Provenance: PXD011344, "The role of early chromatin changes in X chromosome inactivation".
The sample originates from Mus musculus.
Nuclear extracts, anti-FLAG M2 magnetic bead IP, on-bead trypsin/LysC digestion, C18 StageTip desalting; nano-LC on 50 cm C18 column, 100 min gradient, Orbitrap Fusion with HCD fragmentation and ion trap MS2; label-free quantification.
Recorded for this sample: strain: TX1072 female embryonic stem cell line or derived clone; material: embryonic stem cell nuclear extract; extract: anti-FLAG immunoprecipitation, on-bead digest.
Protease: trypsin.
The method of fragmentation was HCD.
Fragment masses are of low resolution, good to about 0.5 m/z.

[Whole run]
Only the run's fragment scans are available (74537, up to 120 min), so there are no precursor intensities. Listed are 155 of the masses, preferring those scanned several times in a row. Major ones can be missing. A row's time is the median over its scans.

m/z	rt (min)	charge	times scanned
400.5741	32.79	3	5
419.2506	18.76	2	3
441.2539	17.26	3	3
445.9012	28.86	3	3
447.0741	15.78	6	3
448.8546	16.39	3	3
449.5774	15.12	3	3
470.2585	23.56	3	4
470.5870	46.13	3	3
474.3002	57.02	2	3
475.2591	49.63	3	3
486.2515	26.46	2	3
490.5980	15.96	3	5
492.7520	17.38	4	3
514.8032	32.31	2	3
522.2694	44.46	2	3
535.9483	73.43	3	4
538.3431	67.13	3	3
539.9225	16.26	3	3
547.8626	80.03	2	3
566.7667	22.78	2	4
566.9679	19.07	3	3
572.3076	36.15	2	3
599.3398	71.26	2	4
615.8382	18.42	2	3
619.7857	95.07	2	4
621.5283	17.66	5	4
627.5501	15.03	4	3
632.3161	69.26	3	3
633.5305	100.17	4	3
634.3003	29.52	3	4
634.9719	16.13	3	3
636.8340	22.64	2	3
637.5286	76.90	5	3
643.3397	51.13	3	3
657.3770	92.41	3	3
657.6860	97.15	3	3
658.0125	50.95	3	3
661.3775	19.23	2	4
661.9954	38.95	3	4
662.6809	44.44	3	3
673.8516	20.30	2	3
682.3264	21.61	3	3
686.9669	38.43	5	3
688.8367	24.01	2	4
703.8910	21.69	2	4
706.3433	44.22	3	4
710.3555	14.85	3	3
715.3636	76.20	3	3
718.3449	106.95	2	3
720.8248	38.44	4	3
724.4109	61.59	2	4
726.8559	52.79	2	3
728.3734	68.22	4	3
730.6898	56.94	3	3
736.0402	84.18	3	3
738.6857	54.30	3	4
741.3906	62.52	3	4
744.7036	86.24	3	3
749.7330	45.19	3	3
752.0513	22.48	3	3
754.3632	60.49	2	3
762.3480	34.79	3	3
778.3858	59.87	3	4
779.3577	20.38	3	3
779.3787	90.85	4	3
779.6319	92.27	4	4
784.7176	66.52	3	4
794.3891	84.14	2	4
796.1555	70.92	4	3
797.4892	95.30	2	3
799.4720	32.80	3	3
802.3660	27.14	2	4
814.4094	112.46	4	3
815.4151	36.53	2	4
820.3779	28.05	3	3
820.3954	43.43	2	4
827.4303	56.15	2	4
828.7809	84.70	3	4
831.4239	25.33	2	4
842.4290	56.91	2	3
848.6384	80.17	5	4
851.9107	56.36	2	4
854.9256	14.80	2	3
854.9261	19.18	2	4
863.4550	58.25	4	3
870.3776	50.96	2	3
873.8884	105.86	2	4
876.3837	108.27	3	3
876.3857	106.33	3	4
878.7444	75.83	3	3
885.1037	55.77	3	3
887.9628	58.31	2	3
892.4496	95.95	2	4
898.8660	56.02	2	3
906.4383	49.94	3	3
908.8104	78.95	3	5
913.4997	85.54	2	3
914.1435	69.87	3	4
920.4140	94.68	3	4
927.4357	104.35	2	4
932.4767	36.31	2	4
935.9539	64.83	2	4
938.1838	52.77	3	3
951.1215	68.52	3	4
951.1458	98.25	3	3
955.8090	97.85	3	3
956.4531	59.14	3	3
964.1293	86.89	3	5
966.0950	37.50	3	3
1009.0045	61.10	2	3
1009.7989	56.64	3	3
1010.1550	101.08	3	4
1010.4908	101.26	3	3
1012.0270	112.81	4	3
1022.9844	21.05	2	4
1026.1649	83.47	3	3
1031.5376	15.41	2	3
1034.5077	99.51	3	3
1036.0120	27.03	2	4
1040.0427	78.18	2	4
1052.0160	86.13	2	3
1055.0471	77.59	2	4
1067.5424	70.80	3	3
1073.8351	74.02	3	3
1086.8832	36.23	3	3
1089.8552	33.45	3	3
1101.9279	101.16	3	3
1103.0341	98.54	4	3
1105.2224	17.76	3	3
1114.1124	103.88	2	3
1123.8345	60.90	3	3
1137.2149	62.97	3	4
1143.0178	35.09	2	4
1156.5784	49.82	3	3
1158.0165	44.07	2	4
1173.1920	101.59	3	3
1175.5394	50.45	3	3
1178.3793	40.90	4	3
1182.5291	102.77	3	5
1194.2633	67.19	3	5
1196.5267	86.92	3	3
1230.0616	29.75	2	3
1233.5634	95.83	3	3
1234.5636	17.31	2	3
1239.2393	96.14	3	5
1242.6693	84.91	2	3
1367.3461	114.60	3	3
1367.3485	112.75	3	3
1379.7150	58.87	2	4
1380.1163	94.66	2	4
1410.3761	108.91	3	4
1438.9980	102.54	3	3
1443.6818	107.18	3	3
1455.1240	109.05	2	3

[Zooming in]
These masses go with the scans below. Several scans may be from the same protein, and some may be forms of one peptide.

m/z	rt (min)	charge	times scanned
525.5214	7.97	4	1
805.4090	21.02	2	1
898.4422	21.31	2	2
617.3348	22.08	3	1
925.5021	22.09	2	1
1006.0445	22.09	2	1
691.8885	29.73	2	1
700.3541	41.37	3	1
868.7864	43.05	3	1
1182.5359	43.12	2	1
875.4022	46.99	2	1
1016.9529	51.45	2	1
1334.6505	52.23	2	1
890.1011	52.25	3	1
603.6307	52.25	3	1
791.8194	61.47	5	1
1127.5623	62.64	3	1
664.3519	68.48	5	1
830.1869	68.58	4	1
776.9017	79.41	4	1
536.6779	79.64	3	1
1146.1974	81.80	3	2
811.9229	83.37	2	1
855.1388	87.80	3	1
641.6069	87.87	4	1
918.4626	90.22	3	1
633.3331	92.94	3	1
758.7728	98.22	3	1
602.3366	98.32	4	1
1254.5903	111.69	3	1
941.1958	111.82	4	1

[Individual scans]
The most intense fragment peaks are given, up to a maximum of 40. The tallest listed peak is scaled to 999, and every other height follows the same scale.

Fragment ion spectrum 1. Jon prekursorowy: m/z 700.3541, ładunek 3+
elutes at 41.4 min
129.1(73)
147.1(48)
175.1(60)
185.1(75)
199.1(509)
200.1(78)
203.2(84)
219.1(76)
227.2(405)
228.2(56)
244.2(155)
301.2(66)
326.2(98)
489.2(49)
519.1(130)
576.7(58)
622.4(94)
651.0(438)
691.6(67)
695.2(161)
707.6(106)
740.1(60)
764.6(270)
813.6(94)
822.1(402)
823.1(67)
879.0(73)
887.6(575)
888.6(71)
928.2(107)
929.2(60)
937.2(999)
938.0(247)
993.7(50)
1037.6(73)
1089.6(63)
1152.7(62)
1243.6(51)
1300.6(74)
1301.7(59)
Sequence: LIVMDNLGPEQERDTGSPK (very strong)
Source protein: a variant or close relative of Signal-induced proliferation-associated 1-like protein 3 (Sipa1l3, G3X9J0)
Peaks accounted for:
147.1 y1
244.2 y2
489.2 y5
1243.6 y11
622.4 y11++
1300.6 y12
651.0 y12++
707.6 y13++
764.6 y14++
822.1 y15++
887.6 y16++
937.2 y17++
993.7 y18++
227.2 b2
326.2 b3
129.1 y1-H2O
199.1 a2
928.2 y17-H2O++ or b17++
1301.7 y12 isotope

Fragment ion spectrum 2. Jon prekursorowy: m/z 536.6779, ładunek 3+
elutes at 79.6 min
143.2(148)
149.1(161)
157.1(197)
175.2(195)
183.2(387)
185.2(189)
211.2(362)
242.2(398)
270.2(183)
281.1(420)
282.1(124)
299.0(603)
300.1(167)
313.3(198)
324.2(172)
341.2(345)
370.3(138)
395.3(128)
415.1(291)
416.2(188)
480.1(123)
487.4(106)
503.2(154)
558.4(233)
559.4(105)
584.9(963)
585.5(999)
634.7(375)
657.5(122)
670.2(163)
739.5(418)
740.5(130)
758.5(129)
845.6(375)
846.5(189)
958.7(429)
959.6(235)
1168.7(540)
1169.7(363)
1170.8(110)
Sequence: VGLAVPILSTVAALRK (very strong)
Source protein: Ubiquitin carboxyl-terminal hydrolase 43 (Usp43, Q8BUM9)
Peaks accounted for:
487.4 y4
558.4 y5
657.5 y6
758.5 y7
845.6 y8
958.7 y9
480.1 y9++
1168.7 y11
584.9 y11++
634.7 y12++
670.2 y13++
157.1 b2
270.2 b3
341.2 b4
324.2 b4-NH3
242.2 a3
313.3 a4
559.4 y5 isotope
846.5 y8 isotope
959.6 y9 isotope
1169.7 y11 isotope

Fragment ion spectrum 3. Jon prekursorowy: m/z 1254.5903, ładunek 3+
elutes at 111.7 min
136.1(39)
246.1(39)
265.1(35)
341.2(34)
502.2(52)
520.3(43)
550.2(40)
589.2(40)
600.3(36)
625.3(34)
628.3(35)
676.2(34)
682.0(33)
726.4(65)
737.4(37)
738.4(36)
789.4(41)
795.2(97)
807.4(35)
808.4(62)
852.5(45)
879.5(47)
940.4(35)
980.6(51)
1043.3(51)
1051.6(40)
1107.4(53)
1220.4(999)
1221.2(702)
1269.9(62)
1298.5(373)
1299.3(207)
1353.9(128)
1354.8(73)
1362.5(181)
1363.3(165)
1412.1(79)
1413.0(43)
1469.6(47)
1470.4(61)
Sequence: EYGSTSSIDVQGVPEQSFFDILNEFRSEQPEAR (strong)
Source protein: Signal-induced proliferation-associated 1-like protein 3 (Sipa1l3, G3X9J0)
Peaks accounted for:
246.1 y2
600.3 y5
682.0 y11++
795.2 y13++
852.5 y14++
1043.3 y17++
1107.4 y18++
1220.4 y20++
1269.9 y21++
1298.5 y22++
1469.6 y25++
625.3 b6
940.4 b9
807.4 b8-H2O
265.1 a2
1362.5 y23++ or y11
136.1 imm Y

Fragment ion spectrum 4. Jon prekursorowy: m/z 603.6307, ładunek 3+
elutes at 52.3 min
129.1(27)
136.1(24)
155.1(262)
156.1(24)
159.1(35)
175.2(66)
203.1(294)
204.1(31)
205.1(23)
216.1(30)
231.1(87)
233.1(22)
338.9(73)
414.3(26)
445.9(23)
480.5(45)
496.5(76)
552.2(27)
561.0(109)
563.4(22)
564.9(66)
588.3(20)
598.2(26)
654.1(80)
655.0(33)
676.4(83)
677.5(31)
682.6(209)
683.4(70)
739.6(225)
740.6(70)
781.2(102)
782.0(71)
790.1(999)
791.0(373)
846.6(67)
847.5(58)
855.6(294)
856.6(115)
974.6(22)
Sequence: VMTNGWETVDMTLRR (very strong)
Source protein: Signal-induced proliferation-associated 1-like protein 3 (Sipa1l3, G3X9J0)
Peaks accounted for:
175.2 y1
676.4 y5
338.9 y5++
445.9 y7++
496.5 y8++
561.0 y9++
654.1 y10++
682.6 y11++
739.6 y12++
790.1 y13++
855.6 y14++
231.1 b2
974.6 y8-NH3
781.2 y13-H2O++
846.6 y14-H2O++
203.1 a2
159.1 imm W
677.5 y5 isotope

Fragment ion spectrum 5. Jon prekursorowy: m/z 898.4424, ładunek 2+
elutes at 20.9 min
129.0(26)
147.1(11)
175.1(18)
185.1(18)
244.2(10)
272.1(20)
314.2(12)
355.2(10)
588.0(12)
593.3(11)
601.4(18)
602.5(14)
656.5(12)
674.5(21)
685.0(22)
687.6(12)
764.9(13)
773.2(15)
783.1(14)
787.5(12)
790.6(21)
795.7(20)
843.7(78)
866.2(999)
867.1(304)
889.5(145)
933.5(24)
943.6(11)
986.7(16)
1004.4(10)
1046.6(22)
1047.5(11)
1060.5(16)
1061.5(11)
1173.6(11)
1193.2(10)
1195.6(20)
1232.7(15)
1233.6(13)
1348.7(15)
Sequence: unidentified

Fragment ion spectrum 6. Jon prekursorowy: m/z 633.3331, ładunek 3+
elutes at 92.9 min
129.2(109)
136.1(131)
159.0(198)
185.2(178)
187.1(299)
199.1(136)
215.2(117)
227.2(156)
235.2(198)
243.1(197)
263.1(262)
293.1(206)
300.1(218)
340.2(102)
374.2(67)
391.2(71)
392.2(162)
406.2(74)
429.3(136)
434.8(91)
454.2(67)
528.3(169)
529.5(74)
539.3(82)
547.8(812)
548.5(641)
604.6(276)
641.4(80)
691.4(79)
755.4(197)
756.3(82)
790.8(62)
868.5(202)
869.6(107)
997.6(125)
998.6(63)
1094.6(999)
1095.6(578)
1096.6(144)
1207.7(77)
Sequence: DALEYVIPELNIHCLR (very strong)
Source protein: Signal-induced proliferation-associated 1-like protein 3 (Sipa1l3, G3X9J0)
Peaks accounted for:
391.2 y3
528.3 y4
641.4 y5
755.4 y6
868.5 y7
434.8 y7++
997.6 y8
1094.6 y9
547.8 y9++
1207.7 y10
604.6 y10++
187.1 b2
300.1 b3
429.3 b4
215.2 b4++
691.4 b6
374.2 y3-NH3
790.8 y13-H2O++
159.0 a2
136.1 imm Y
529.5 y4 isotope
756.3 y6 isotope
869.6 y7 isotope
998.6 y8 isotope
1095.6 y9 isotope

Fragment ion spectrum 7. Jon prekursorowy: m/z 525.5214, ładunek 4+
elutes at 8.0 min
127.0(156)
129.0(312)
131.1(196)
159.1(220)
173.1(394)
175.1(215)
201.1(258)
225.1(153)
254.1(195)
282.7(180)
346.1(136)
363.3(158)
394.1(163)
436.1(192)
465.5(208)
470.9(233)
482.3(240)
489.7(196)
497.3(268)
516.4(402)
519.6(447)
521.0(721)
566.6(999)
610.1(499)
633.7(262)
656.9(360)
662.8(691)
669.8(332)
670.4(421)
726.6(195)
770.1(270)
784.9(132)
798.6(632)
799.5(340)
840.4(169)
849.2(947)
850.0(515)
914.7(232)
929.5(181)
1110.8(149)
Sequence: LSAMTGSIGSKHPSRQDAAGK (very strong)
Source protein: Signal-induced proliferation-associated 1-like protein 3 (Sipa1l3, G3X9J0)
Peaks accounted for:
346.1 y4
929.5 y9
465.5 y9++
669.8 y13++
726.6 y14++
770.1 y15++
798.6 y16++
849.2 y17++
566.6 y17+++
914.7 y18++
610.1 y18+++
662.8 y20+++
201.1 b2
129.0 y1-H2O
254.1 b3-H2O
173.1 a2
840.4 y17-NH3++ or y17-H2O++
521.0 prec-H2O++++

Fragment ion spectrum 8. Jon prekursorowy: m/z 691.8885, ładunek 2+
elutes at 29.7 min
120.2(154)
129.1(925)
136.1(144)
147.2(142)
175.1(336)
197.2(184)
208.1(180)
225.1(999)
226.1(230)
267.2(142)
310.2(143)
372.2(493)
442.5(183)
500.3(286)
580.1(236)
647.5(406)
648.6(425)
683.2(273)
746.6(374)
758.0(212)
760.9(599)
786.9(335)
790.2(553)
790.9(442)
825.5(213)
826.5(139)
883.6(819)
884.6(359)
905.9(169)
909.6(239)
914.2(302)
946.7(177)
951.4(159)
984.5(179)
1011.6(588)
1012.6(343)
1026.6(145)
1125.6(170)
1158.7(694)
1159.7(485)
Sequence: SHFQHVFIIVR (very strong)
Source protein: Signal-induced proliferation-associated 1-like protein 3 (Sipa1l3, G3X9J0)
Peaks accounted for:
175.1 y1
647.5 y5
746.6 y6
883.6 y7
1011.6 y8
1158.7 y9
580.1 y9++
648.6 y10++
225.1 b2
372.2 b3
500.3 b4
208.1 b2-NH3
197.2 a2
442.5 y7++ or b7++
683.2 prec-H2O++
120.2 imm F
884.6 y7 isotope
1012.6 y8 isotope
1159.7 y9 isotope

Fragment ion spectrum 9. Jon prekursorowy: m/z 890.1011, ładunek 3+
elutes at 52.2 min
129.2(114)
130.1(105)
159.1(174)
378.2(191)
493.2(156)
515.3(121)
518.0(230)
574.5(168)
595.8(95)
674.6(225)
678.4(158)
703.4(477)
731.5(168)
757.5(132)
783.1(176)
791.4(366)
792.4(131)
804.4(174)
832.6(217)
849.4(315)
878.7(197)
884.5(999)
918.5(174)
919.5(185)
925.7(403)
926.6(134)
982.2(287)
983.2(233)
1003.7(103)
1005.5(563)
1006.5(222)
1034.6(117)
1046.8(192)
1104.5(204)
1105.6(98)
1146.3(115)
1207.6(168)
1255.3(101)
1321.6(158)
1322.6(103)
Sequence: TRQEYLKDLAENCVSNTPIDSSGK (very strong)
Source protein: Signal-induced proliferation-associated 1-like protein 3 (Sipa1l3, G3X9J0)
Peaks accounted for:
378.2 y4
493.2 y5
703.4 y7
804.4 y8
918.5 y9
1005.5 y10
1104.5 y11
1207.6 y12
1321.6 y13
515.3 b4
678.4 b5
791.4 b6
919.5 b7
1034.6 b8
518.0 b8++
574.5 b9++
674.6 b11++
731.5 b12++
783.1 b13++
832.6 b14++
1146.3 b20++
129.2 y1-H2O
595.8 y12-NH3++ or y12-H2O++
884.5 prec-H2O+++
792.4 b6 isotope
1006.5 y10 isotope
1105.6 y11 isotope
1322.6 y13 isotope

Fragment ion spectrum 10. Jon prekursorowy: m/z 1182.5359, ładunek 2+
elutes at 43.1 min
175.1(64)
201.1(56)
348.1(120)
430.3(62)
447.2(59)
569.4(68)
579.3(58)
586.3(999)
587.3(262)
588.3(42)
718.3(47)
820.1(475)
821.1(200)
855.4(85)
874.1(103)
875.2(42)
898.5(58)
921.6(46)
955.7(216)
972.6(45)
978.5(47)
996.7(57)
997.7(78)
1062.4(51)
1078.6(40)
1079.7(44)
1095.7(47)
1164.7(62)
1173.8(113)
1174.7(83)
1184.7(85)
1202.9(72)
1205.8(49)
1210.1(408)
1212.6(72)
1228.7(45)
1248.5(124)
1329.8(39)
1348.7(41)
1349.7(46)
Sequence: SSSEITLSECDVEEPGDPRGTR (strong)
Source protein: Signal-induced proliferation-associated 1-like protein 3 (Sipa1l3, G3X9J0)
Peaks accounted for:
586.3 y5
855.4 y8
1212.6 y11
718.3 b7
569.4 y5-NH3
978.5 y18-H2O++
1173.8 prec-H2O++

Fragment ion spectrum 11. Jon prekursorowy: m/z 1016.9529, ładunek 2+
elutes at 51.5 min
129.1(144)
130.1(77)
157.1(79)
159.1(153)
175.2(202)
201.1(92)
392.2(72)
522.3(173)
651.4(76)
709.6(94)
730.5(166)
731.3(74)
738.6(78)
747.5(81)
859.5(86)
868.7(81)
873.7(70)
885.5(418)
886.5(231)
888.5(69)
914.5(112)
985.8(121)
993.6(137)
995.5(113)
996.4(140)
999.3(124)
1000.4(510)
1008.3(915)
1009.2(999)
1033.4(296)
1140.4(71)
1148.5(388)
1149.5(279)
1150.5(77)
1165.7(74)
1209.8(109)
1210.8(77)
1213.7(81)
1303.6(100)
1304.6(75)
Sequence: RWSGNESTDDFSELSFR (strong)
Source protein: Leucine-rich repeat and calponin homology domain-containing protein 4 (Lrch4, Q921G6)
Peaks accounted for:
175.2 y1
522.3 y4
651.4 y5
885.5 y7
1000.4 y8
1303.6 y11
730.5 b6
1033.4 b9
1148.5 b10
157.1 y1-H2O
392.2 y3-NH3
129.1 a1
1008.3 prec-H2O++
159.1 imm W
731.3 b6 isotope
886.5 y7 isotope
1149.5 b10 isotope
1304.6 y11 isotope

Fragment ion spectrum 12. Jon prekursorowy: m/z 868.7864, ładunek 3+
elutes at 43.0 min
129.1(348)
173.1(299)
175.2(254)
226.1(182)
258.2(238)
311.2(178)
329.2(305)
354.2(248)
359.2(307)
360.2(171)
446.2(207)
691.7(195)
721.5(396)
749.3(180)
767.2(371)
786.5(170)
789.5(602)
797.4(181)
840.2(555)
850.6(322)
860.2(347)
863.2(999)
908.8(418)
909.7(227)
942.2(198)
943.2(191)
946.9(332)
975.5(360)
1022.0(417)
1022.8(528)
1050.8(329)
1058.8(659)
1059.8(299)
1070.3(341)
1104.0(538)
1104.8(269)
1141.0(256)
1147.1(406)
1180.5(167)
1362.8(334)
Sequence: unassigned

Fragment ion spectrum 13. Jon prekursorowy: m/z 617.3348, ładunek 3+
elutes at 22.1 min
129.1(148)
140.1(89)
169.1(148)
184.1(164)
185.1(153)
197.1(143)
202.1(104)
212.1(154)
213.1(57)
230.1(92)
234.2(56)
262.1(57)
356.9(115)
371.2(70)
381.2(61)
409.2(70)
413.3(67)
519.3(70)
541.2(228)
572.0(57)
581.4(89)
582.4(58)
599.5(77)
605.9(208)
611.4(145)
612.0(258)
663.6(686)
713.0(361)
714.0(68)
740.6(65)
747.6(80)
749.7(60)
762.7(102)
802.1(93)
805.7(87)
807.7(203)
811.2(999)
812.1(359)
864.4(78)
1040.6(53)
Sequence: QTPVVPFRESQPLHSK (very strong)
Source protein: Signal-induced proliferation-associated 1-like protein 3 (Sipa1l3, G3X9J0)
Peaks accounted for:
234.2 y2
371.2 y3
581.4 y5
663.6 y11++
713.0 y12++
762.7 y13++
811.2 y14++
230.1 b2
740.6 b13++
129.1 y1-H2O
605.9 y10-H2O++
802.1 y14-H2O++
212.1 b2-H2O
409.2 b4-NH3
202.1 a2
541.2 y9++ or y14+++
611.4 prec-H2O+++

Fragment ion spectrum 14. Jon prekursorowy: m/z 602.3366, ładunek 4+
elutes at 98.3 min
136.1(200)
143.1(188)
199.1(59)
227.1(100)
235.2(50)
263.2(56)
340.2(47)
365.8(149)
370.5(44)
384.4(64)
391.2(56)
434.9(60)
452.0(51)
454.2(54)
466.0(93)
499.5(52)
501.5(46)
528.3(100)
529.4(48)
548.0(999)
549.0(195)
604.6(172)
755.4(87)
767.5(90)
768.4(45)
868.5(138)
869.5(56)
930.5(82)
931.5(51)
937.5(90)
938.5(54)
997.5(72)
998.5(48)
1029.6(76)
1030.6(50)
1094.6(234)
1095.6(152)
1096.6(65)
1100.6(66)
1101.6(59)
Compared with scan 6, the neutral mass is about 508.34 Da heavier. The peaks in common include scan 6's y4, y6, y7, y7++, y8, y9, y9++ and y10++. Shifted by that mass: that scan's b4 to 937.5 (b9 here).
Sequence: GLPLKDALEYVIPELNIHCLR (strong)
Source protein: Signal-induced proliferation-associated 1-like protein 3 (Sipa1l3, G3X9J0)
Peaks accounted for:
391.2 y3
528.3 y4
755.4 y6
868.5 y7
434.9 y7++
997.5 y8
1094.6 y9
548.0 y9++
604.6 y10++
937.5 b9
1100.6 b10
143.1 a2
136.1 imm Y
529.4 y4 isotope
869.5 y7 isotope
938.5 b9 isotope
998.5 y8 isotope
1095.6 y9 isotope

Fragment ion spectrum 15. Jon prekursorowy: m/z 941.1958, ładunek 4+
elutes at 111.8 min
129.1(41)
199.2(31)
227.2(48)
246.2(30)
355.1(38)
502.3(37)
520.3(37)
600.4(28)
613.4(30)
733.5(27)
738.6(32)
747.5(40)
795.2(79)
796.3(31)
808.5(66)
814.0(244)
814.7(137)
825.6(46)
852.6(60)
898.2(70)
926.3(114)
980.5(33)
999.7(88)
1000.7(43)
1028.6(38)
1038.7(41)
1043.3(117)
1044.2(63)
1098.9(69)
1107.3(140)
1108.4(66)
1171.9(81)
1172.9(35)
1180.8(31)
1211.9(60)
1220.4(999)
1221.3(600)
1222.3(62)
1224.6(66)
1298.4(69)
Same neutral mass as scan 3, in a different charge state and at about the same time. Recurring here: that scan's y2, y5, y13++, y14++, y17++, y18++, y20++ and y22++.
Sequence: EYGSTSSIDVQGVPEQSFFDILNEFRSEQPEAR (strong)
Source protein: Signal-induced proliferation-associated 1-like protein 3 (Sipa1l3, G3X9J0)
Peaks accounted for:
246.2 y2
600.4 y5
795.2 y13++
852.6 y14++
926.3 y15++
999.7 y16++
1043.3 y17++
1107.3 y18++
1171.9 y19++
1220.4 y20++
814.0 y20+++
1298.4 y22++
1224.6 b12

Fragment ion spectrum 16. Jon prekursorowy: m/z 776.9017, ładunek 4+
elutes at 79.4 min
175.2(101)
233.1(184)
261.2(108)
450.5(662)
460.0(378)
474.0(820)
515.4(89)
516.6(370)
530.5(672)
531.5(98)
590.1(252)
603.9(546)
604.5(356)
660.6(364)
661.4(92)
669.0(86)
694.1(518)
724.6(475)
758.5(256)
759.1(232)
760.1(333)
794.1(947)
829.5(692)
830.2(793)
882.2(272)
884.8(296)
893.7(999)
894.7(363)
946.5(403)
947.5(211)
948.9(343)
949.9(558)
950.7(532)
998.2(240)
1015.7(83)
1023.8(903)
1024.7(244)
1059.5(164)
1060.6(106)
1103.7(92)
Sequence: IFYGRGDHIFLQAAEGSVEDIRDIVQR (very strong)
Source protein: Signal-induced proliferation-associated 1-like protein 3 (Sipa1l3, G3X9J0)
Peaks accounted for:
175.2 y1
515.4 y4
450.5 y7++
758.5 y13++
794.1 y14++
829.5 y15++
893.7 y16++
949.9 y17++
1023.8 y18++
948.9 y25+++
998.2 y26+++
261.2 b2
946.5 b8
474.0 b8++
1059.5 b9
530.5 b9++
603.9 b10++
660.6 b11++
724.6 b12++
760.1 b13++
1103.7 b20++
233.1 a2
694.1 y12++ or b6
947.5 b8 isotope
1060.6 b9 isotope

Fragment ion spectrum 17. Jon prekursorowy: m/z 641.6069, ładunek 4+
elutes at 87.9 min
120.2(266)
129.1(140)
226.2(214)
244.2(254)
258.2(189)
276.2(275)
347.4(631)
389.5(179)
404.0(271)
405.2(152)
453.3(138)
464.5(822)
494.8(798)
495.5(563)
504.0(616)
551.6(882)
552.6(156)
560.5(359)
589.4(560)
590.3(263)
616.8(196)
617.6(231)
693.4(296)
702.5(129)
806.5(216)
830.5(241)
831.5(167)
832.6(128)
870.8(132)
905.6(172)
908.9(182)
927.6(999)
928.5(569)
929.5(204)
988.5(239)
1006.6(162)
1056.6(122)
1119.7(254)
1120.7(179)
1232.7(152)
Sequence: RHIGNDIVTIIFQEPGALPFTPK (very strong)
Source protein: Signal-induced proliferation-associated 1-like protein 3 (Sipa1l3, G3X9J0)
Peaks accounted for:
244.2 y2
589.4 y5
702.5 y6
830.5 y8
927.6 y9
1056.6 y10
693.4 b6
347.4 b6++
806.5 b7
404.0 b7++
905.6 b8
453.3 b8++
1006.6 b9
504.0 b9++
1119.7 b10
560.5 b10++
1232.7 b11
616.8 b11++
226.2 y2-H2O
276.2 b2-H2O
129.1 a1 or y1-H2O
464.5 y9++ or b4
988.5 b9-H2O or b18++
120.2 imm F
590.3 y5 isotope
831.5 y8 isotope
928.5 y9 isotope
1120.7 b10 isotope

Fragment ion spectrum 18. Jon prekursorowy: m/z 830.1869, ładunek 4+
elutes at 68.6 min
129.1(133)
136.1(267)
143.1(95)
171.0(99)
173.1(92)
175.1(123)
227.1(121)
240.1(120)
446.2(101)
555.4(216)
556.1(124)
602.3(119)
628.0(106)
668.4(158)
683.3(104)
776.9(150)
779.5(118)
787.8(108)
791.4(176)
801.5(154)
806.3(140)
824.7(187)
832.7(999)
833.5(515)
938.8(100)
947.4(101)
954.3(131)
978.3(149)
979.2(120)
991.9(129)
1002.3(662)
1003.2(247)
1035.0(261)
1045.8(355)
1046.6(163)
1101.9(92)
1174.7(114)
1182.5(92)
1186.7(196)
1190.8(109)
Sequence: AVSLFSLNDPALSPEIPPAHSPVHSHLSLER (strong)
Source protein: Signal-induced proliferation-associated 1-like protein 3 (Sipa1l3, G3X9J0)
Peaks accounted for:
175.1 y1
978.3 y8
1174.7 y10
832.7 y15++
555.4 y15+++
1002.3 y18++
668.4 y18+++
1045.8 y19++
1101.9 y20++
791.4 y22+++
171.0 b2
947.4 b9
240.1 b3-H2O
143.1 a2

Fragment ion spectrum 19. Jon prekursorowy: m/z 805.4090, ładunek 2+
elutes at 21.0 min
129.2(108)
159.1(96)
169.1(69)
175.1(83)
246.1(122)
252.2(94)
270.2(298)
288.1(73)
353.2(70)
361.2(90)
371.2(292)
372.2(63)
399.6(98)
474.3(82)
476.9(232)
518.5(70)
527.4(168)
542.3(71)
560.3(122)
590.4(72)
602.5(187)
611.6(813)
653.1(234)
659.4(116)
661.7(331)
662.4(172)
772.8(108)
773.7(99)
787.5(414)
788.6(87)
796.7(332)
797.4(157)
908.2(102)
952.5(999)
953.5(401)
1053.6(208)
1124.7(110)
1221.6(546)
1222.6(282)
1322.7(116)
Sequence: WTTPATPGHAQSLSR (very strong)
Source protein: Signal-induced proliferation-associated 1-like protein 3 (Sipa1l3, G3X9J0)
Peaks accounted for:
175.1 y1
590.4 y5
952.5 y9
476.9 y9++
1053.6 y10
527.4 y10++
1124.7 y11
1221.6 y12
611.6 y12++
1322.7 y13
661.7 y13++
288.1 b2
518.5 y10-H2O++
602.5 y12-H2O++
653.1 y13-H2O++
270.2 b2-H2O
371.2 b3-H2O
361.2 a3
796.7 prec-H2O++
953.5 y9 isotope
1222.6 y12 isotope

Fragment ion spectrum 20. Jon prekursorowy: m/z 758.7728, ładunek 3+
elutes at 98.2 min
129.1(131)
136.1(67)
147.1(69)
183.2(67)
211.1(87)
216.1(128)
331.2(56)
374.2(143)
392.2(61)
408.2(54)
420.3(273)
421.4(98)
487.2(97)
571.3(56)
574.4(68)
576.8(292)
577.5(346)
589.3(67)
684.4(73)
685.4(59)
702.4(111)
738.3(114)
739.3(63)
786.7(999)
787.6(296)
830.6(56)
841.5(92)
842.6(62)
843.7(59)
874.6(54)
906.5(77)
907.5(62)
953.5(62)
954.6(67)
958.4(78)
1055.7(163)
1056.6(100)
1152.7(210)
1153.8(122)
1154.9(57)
Sequence: SQPLYLPPGPAPPSALLSGVALK via the M+1 peak (strong)
Source protein: Protein PRRC2A (Prrc2a, Q7TSC1)
Peaks accounted for:
147.1 y1
331.2 y3
487.2 y5
574.4 y6
1055.7 y11
1152.7 y12
576.8 y12++
738.3 y16++
786.7 y17++
216.1 b2
589.3 b5
702.4 b6
953.5 b9
129.1 y1-H2O
408.2 b4-H2O
571.3 b5-H2O
684.4 b6-H2O
841.5 b17-H2O++
136.1 imm Y
1056.6 y11 isotope
1153.8 y12 isotope

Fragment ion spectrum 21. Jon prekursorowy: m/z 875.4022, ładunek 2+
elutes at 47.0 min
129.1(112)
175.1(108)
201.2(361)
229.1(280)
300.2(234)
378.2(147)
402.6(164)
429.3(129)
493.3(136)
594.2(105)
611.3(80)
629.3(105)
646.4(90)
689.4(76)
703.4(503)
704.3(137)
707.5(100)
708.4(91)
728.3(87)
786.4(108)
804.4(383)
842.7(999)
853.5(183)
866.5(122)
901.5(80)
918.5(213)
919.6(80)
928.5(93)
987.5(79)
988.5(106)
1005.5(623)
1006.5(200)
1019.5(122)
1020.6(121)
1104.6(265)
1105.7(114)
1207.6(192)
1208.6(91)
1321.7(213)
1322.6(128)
Against scan 9, the neutral mass is about 918.49 Da lighter. Recurring here: that scan's y5, y7, y8, y9, y10, y11, y12 and y13.
Sequence: DLAENCVSNTPIDSSGK (very strong)
Source protein: Signal-induced proliferation-associated 1-like protein 3 (Sipa1l3, G3X9J0)
Peaks accounted for:
378.2 y4
493.3 y5
703.4 y7
804.4 y8
918.5 y9
1005.5 y10
1104.6 y11
1207.6 y12
1321.7 y13
229.1 b2
300.2 b3
429.3 b4
646.4 b6
129.1 y1-H2O
786.4 y8-H2O
901.5 y9-NH3
987.5 y10-H2O
988.5 y10-NH3
629.3 b6-NH3
728.3 b7-NH3
928.5 b9-H2O
201.2 a2
1019.5 a10
866.5 prec-H2O++
704.3 y7 isotope
919.6 y9 isotope
1006.5 y10 isotope
1105.7 y11 isotope
1208.6 y12 isotope
1322.6 y13 isotope

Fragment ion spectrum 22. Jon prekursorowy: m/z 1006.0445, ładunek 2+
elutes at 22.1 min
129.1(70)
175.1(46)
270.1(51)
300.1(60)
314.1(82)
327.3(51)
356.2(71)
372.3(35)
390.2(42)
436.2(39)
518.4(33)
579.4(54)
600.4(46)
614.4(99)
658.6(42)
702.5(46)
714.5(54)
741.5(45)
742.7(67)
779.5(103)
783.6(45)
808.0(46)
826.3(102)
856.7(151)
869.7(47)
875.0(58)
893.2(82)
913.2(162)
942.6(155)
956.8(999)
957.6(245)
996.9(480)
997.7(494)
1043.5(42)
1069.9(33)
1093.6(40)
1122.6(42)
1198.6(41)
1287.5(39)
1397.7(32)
Sequence: NGQPTKDSLQSLQPLKEK (strong)
Source protein: Signal-induced proliferation-associated 1-like protein 3 (Sipa1l3, G3X9J0)
Peaks accounted for:
614.4 y5
742.7 y6
942.6 y8
808.0 y14++
856.7 y15++
300.1 b3
741.5 b7
1397.7 b13
129.1 y1-H2O
996.9 prec-H2O++

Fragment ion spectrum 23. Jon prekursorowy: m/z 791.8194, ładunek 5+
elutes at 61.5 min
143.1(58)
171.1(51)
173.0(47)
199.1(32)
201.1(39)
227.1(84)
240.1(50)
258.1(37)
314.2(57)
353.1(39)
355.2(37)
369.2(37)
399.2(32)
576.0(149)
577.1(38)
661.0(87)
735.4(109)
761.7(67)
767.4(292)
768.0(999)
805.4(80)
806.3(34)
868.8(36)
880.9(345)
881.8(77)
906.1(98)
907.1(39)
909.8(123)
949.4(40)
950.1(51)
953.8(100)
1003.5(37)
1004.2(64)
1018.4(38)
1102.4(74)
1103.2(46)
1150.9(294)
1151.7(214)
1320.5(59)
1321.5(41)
Sequence: AVSLFSLNDPALSPEIPPAHSPVHSHLSLERGPQTPR via the M+1 peak (strong)
Source protein: Signal-induced proliferation-associated 1-like protein 3 (Sipa1l3, G3X9J0)
Peaks accounted for:
906.1 y16++
949.4 y17++
1018.4 y18++
1102.4 y20++
735.4 y20+++
1150.9 y21++
767.4 y21+++
805.4 y22+++
1320.5 y24++
880.9 y24+++
909.8 y25+++
1003.5 y28+++
171.1 b2
258.1 b3
355.2 y3-H2O
240.1 b3-H2O
353.1 b4-H2O
143.1 a2

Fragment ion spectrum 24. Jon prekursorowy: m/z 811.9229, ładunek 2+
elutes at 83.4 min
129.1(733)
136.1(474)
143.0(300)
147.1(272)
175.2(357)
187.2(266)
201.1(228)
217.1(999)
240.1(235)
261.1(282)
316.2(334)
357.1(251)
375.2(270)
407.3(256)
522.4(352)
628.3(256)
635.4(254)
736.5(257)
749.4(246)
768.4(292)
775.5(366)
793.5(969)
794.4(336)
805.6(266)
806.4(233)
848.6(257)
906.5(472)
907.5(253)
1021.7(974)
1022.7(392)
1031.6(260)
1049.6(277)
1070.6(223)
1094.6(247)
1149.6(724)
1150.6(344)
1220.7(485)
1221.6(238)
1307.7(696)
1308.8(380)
Sequence: SEVSAQDLGTLFSIR (very strong)
Source protein: Ubiquitin carboxyl-terminal hydrolase 43 (Usp43, Q8BUM9)
Peaks accounted for:
175.2 y1
522.4 y4
635.4 y5
736.5 y6
793.5 y7
906.5 y8
1021.7 y9
1149.6 y10
1220.7 y11
1307.7 y12
768.4 y14++
217.1 b2
316.2 b3
375.2 y3 or a4
794.4 y7 isotope
907.5 y8 isotope
1022.7 y9 isotope
1150.6 y10 isotope
1221.6 y11 isotope
1308.8 y12 isotope

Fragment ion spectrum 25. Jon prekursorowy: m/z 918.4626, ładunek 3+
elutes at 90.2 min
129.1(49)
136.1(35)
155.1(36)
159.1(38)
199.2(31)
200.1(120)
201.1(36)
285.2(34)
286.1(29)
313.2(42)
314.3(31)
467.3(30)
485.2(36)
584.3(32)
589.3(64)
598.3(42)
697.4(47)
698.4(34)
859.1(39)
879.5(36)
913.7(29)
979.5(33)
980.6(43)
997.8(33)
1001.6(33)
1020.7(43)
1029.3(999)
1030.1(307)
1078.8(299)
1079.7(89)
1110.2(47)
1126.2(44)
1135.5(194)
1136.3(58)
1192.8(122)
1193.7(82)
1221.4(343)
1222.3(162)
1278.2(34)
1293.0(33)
Sequence: GAALGDLVPSRPPSFSPCPAEDLFPGR (strong)
Source protein: Leucine-rich repeat and calponin homology domain-containing protein 4 (Lrch4, Q921G6)
Peaks accounted for:
589.3 y5
1001.6 y9
859.1 y16++
980.6 y18++
1029.3 y19++
1078.8 y20++
1135.5 y21++
1192.8 y22++
1221.4 y23++
129.1 b2
200.1 b3
313.2 b4
485.2 b6
598.3 b7
697.4 b8
1126.2 y21-H2O++
467.3 b6-H2O
285.2 a4

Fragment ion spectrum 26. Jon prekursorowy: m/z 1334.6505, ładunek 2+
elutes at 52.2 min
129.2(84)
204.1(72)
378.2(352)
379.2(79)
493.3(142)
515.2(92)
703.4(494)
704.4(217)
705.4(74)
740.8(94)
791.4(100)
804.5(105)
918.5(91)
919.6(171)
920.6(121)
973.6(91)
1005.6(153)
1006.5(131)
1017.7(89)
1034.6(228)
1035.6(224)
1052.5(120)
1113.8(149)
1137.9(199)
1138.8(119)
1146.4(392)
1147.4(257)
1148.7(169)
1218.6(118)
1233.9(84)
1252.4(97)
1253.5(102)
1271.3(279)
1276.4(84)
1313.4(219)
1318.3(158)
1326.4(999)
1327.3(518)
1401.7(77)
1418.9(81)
The same neutral mass as scan 9, in a different charge state and at about the same time. Shared peaks include scan 9's b8, b20++, y4, y5, y7, y8, y9 and y10.
Sequence: TRQEYLKDLAENCVSNTPIDSSGK (very strong)
Source protein: Signal-induced proliferation-associated 1-like protein 3 (Sipa1l3, G3X9J0)
Peaks accounted for:
204.1 y2
378.2 y4
493.3 y5
703.4 y7
804.5 y8
918.5 y9
1005.6 y10
515.2 b4
791.4 b6
919.6 b7
1034.6 b8
1218.6 b10
1146.4 b20++
129.2 y1-H2O
379.2 y4 isotope
704.4 y7 isotope
920.6 b7 isotope

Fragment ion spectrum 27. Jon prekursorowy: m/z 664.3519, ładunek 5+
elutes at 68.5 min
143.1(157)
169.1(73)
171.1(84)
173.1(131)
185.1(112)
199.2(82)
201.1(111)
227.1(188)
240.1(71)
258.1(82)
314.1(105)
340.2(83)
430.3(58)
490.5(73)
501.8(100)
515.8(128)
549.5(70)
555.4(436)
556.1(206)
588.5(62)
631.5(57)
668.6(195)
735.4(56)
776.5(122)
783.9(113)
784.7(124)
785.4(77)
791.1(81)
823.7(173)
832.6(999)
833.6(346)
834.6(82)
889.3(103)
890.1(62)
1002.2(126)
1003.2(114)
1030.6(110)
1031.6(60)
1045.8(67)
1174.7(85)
Same neutral mass as scan 18, at another charge and at about the same time. The peaks in common include that scan's b2, y10, y15++, y15+++, y18++, y18+++, y19++ and y22+++.
Sequence: AVSLFSLNDPALSPEIPPAHSPVHSHLSLER (strong)
Source protein: Signal-induced proliferation-associated 1-like protein 3 (Sipa1l3, G3X9J0)
Peaks accounted for:
1174.7 y10
631.5 y11++
783.9 y14++
832.6 y15++
555.4 y15+++
889.3 y16++
1002.2 y18++
668.6 y18+++
1045.8 y19++
791.1 y22+++
171.1 b2
258.1 b3
240.1 b3-H2O
143.1 a2

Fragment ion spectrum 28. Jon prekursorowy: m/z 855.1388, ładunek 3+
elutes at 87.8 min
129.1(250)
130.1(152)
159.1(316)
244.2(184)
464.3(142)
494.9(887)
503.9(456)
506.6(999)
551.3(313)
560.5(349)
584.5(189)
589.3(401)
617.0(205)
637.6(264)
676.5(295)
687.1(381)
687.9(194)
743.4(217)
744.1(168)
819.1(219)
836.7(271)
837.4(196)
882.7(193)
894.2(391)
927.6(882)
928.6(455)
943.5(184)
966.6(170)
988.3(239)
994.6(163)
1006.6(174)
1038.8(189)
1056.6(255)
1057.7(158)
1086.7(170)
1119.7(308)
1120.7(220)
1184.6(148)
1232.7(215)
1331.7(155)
The same neutral mass as scan 17, at another charge and at about the same time. The peaks in common include that scan's b10, b10++, b11, b11++, y2, y5, y9 and y10.
Sequence: RHIGNDIVTIIFQEPGALPFTPK (strong)
Source protein: Signal-induced proliferation-associated 1-like protein 3 (Sipa1l3, G3X9J0)
Peaks accounted for:
244.2 y2
589.3 y5
927.6 y9
1056.6 y10
1184.6 y11
1331.7 y12
464.3 b4
1006.6 b9
503.9 b9++
1119.7 b10
560.5 b10++
1232.7 b11
617.0 b11++
819.1 b14++
988.3 b18++
129.1 a1 or y1-H2O
928.6 y9 isotope
1057.7 y10 isotope
1120.7 b10 isotope

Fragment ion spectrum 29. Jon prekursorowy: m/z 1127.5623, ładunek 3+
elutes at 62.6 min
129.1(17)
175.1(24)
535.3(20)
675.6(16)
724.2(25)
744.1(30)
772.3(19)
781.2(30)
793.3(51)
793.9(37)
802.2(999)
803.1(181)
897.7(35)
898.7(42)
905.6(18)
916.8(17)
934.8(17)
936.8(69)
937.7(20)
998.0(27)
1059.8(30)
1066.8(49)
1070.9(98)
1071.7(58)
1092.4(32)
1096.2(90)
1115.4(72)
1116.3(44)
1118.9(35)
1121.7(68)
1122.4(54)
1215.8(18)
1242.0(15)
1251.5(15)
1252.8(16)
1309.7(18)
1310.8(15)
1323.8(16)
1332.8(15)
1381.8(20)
Sequence: SSSEITLSECDVEEPGDPRGTRHPGVLPLFR (strong)
Source protein: Signal-induced proliferation-associated 1-like protein 3 (Sipa1l3, G3X9J0)
Peaks accounted for:
898.7 y8
802.2 y14++
936.8 y17++
1115.4 y20++
744.1 y20+++
1251.5 b12
1121.7 prec-H2O+++

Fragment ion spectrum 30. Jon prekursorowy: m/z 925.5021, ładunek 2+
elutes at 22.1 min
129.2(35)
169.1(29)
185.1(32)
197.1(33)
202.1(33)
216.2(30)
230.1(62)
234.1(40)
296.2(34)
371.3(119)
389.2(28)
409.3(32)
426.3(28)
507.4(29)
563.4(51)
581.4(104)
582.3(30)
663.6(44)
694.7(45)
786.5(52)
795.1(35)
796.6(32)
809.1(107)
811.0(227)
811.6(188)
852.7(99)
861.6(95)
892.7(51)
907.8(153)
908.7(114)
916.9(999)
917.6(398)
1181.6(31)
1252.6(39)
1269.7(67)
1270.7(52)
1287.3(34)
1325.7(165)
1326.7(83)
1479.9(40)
The same neutral mass as scan 13, at another charge and at about the same time. The peaks in common include scan 13's b2, y2, y3, y5, y11++ and y14++.
Sequence: QTPVVPFRESQPLHSK (very strong)
Source protein: Signal-induced proliferation-associated 1-like protein 3 (Sipa1l3, G3X9J0)
Peaks accounted for:
234.1 y2
371.3 y3
581.4 y5
796.6 y7
1325.7 y11
663.6 y11++
811.0 y14++
861.6 y15++
230.1 b2
426.3 b4
1269.7 b11
1479.9 b13
809.1 b14++
129.2 y1-H2O
216.2 y2-H2O
563.4 y5-H2O
409.3 b4-NH3
507.4 b5-H2O
1252.6 b11-NH3
202.1 a2
852.7 b15++ or y15-H2O++
916.9 prec-H2O++
582.3 y5 isotope
1270.7 b11 isotope
1326.7 y11 isotope

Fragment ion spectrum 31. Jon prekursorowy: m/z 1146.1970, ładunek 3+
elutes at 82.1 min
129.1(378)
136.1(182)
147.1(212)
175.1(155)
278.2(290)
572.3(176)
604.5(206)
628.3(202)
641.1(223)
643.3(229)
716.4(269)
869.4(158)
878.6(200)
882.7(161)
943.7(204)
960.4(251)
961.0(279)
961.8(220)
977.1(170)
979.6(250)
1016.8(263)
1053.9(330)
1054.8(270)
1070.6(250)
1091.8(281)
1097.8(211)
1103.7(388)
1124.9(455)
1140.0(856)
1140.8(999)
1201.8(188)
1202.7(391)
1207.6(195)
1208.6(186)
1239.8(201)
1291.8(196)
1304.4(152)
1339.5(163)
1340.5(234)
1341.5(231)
Sequence: DRIGEGRACWSLGNAYTALGNHDQAM[Oxidation]HFAEK via the M+2 peak (weak); alternatively DRIGEGRACWSLGN[Deamidated]AYTALGNHDQAM[Oxidation]HFAEK via the M+1 peak (very weak); alternatively DRIGEGRACWSLGNAYTALGN[Deamidated]HDQAM[Oxidation]HFAEK via the M+1 peak (very weak)
Deamidation and a 13C precursor both add about 1 Da.
Source protein: G-protein-signaling modulator 2 (Gpsm2, Q8VDU0), if the peptide is right
Fragments explained for the leading candidate:
147.1 y1
628.3 b6
961.8 b18++
1103.7 b21++
1053.9 b29+++
129.1 y1-H2O
960.4 y17++ or y8-NH3
136.1 imm Y

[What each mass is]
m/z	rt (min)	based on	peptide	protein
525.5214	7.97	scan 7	LSAMTGSIGSKHPSRQDAAGK	Sipa1l3
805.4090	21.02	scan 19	WTTPATPGHAQSLSR	Sipa1l3
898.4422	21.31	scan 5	unknown	-
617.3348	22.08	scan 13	QTPVVPFRESQPLHSK	Sipa1l3
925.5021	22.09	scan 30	QTPVVPFRESQPLHSK	Sipa1l3
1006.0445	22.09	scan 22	NGQPTKDSLQSLQPLKEK	Sipa1l3
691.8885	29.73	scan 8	SHFQHVFIIVR	Sipa1l3
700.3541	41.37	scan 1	LIVMDNLGPEQERDTGSPK	a variant or close relative of Sipa1l3
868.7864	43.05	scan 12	unknown	-
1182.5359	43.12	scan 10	SSSEITLSECDVEEPGDPRGTR	Sipa1l3
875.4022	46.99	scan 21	DLAENCVSNTPIDSSGK	Sipa1l3
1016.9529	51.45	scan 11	RWSGNESTDDFSELSFR	Lrch4
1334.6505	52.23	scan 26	TRQEYLKDLAENCVSNTPIDSSGK	Sipa1l3
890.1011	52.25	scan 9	TRQEYLKDLAENCVSNTPIDSSGK	Sipa1l3
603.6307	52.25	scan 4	VMTNGWETVDMTLRR	Sipa1l3
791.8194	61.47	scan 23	AVSLFSLNDPALSPEIPPAHSPVHSHLSLERGPQTPR via the M+1 peak	Sipa1l3
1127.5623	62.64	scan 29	SSSEITLSECDVEEPGDPRGTRHPGVLPLFR	Sipa1l3
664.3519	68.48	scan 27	AVSLFSLNDPALSPEIPPAHSPVHSHLSLER	Sipa1l3
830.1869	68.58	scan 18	AVSLFSLNDPALSPEIPPAHSPVHSHLSLER	Sipa1l3
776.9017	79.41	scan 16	IFYGRGDHIFLQAAEGSVEDIRDIVQR	Sipa1l3
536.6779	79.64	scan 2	VGLAVPILSTVAALRK	Usp43
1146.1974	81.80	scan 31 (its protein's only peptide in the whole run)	DRIGEGRACWSLGNAYTALGNHDQAM[Oxidation]HFAEK via the M+2 peak (uncertain)	Gpsm2, if the peptide is right (rests on one peptide)
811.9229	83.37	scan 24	SEVSAQDLGTLFSIR	Usp43
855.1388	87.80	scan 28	RHIGNDIVTIIFQEPGALPFTPK	Sipa1l3
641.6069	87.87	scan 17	RHIGNDIVTIIFQEPGALPFTPK	Sipa1l3
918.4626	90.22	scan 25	GAALGDLVPSRPPSFSPCPAEDLFPGR	Lrch4
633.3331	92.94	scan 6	DALEYVIPELNIHCLR	Sipa1l3
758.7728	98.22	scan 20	SQPLYLPPGPAPPSALLSGVALK via the M+1 peak	Prrc2a
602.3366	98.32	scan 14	GLPLKDALEYVIPELNIHCLR	Sipa1l3
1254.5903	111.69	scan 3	EYGSTSSIDVQGVPEQSFFDILNEFRSEQPEAR	Sipa1l3
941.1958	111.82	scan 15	EYGSTSSIDVQGVPEQSFFDILNEFRSEQPEAR	Sipa1l3

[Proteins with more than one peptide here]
- Scans 1, 3, 4, 6, 7, 8, 9, 10, 13, 14, 15, 16, 17, 18, 19, 21, 22, 23, 26, 27, 28, 29 and 30: 18 peptides of Signal-induced proliferation-associated 1-like protein 3 (Sipa1l3, G3X9J0) or of its close relatives.
- Scans 2 and 24: 2 peptides of Ubiquitin carboxyl-terminal hydrolase 43 (Usp43, Q8BUM9). These scans cover residues 296-311 and 446-460 of its 1132 residues.
- Scans 11 and 25: 2 peptides of Leucine-rich repeat and calponin homology domain-containing protein 4 (Lrch4, Q921G6). These scans cover residues 266-292 and 311-327 of its 680 residues.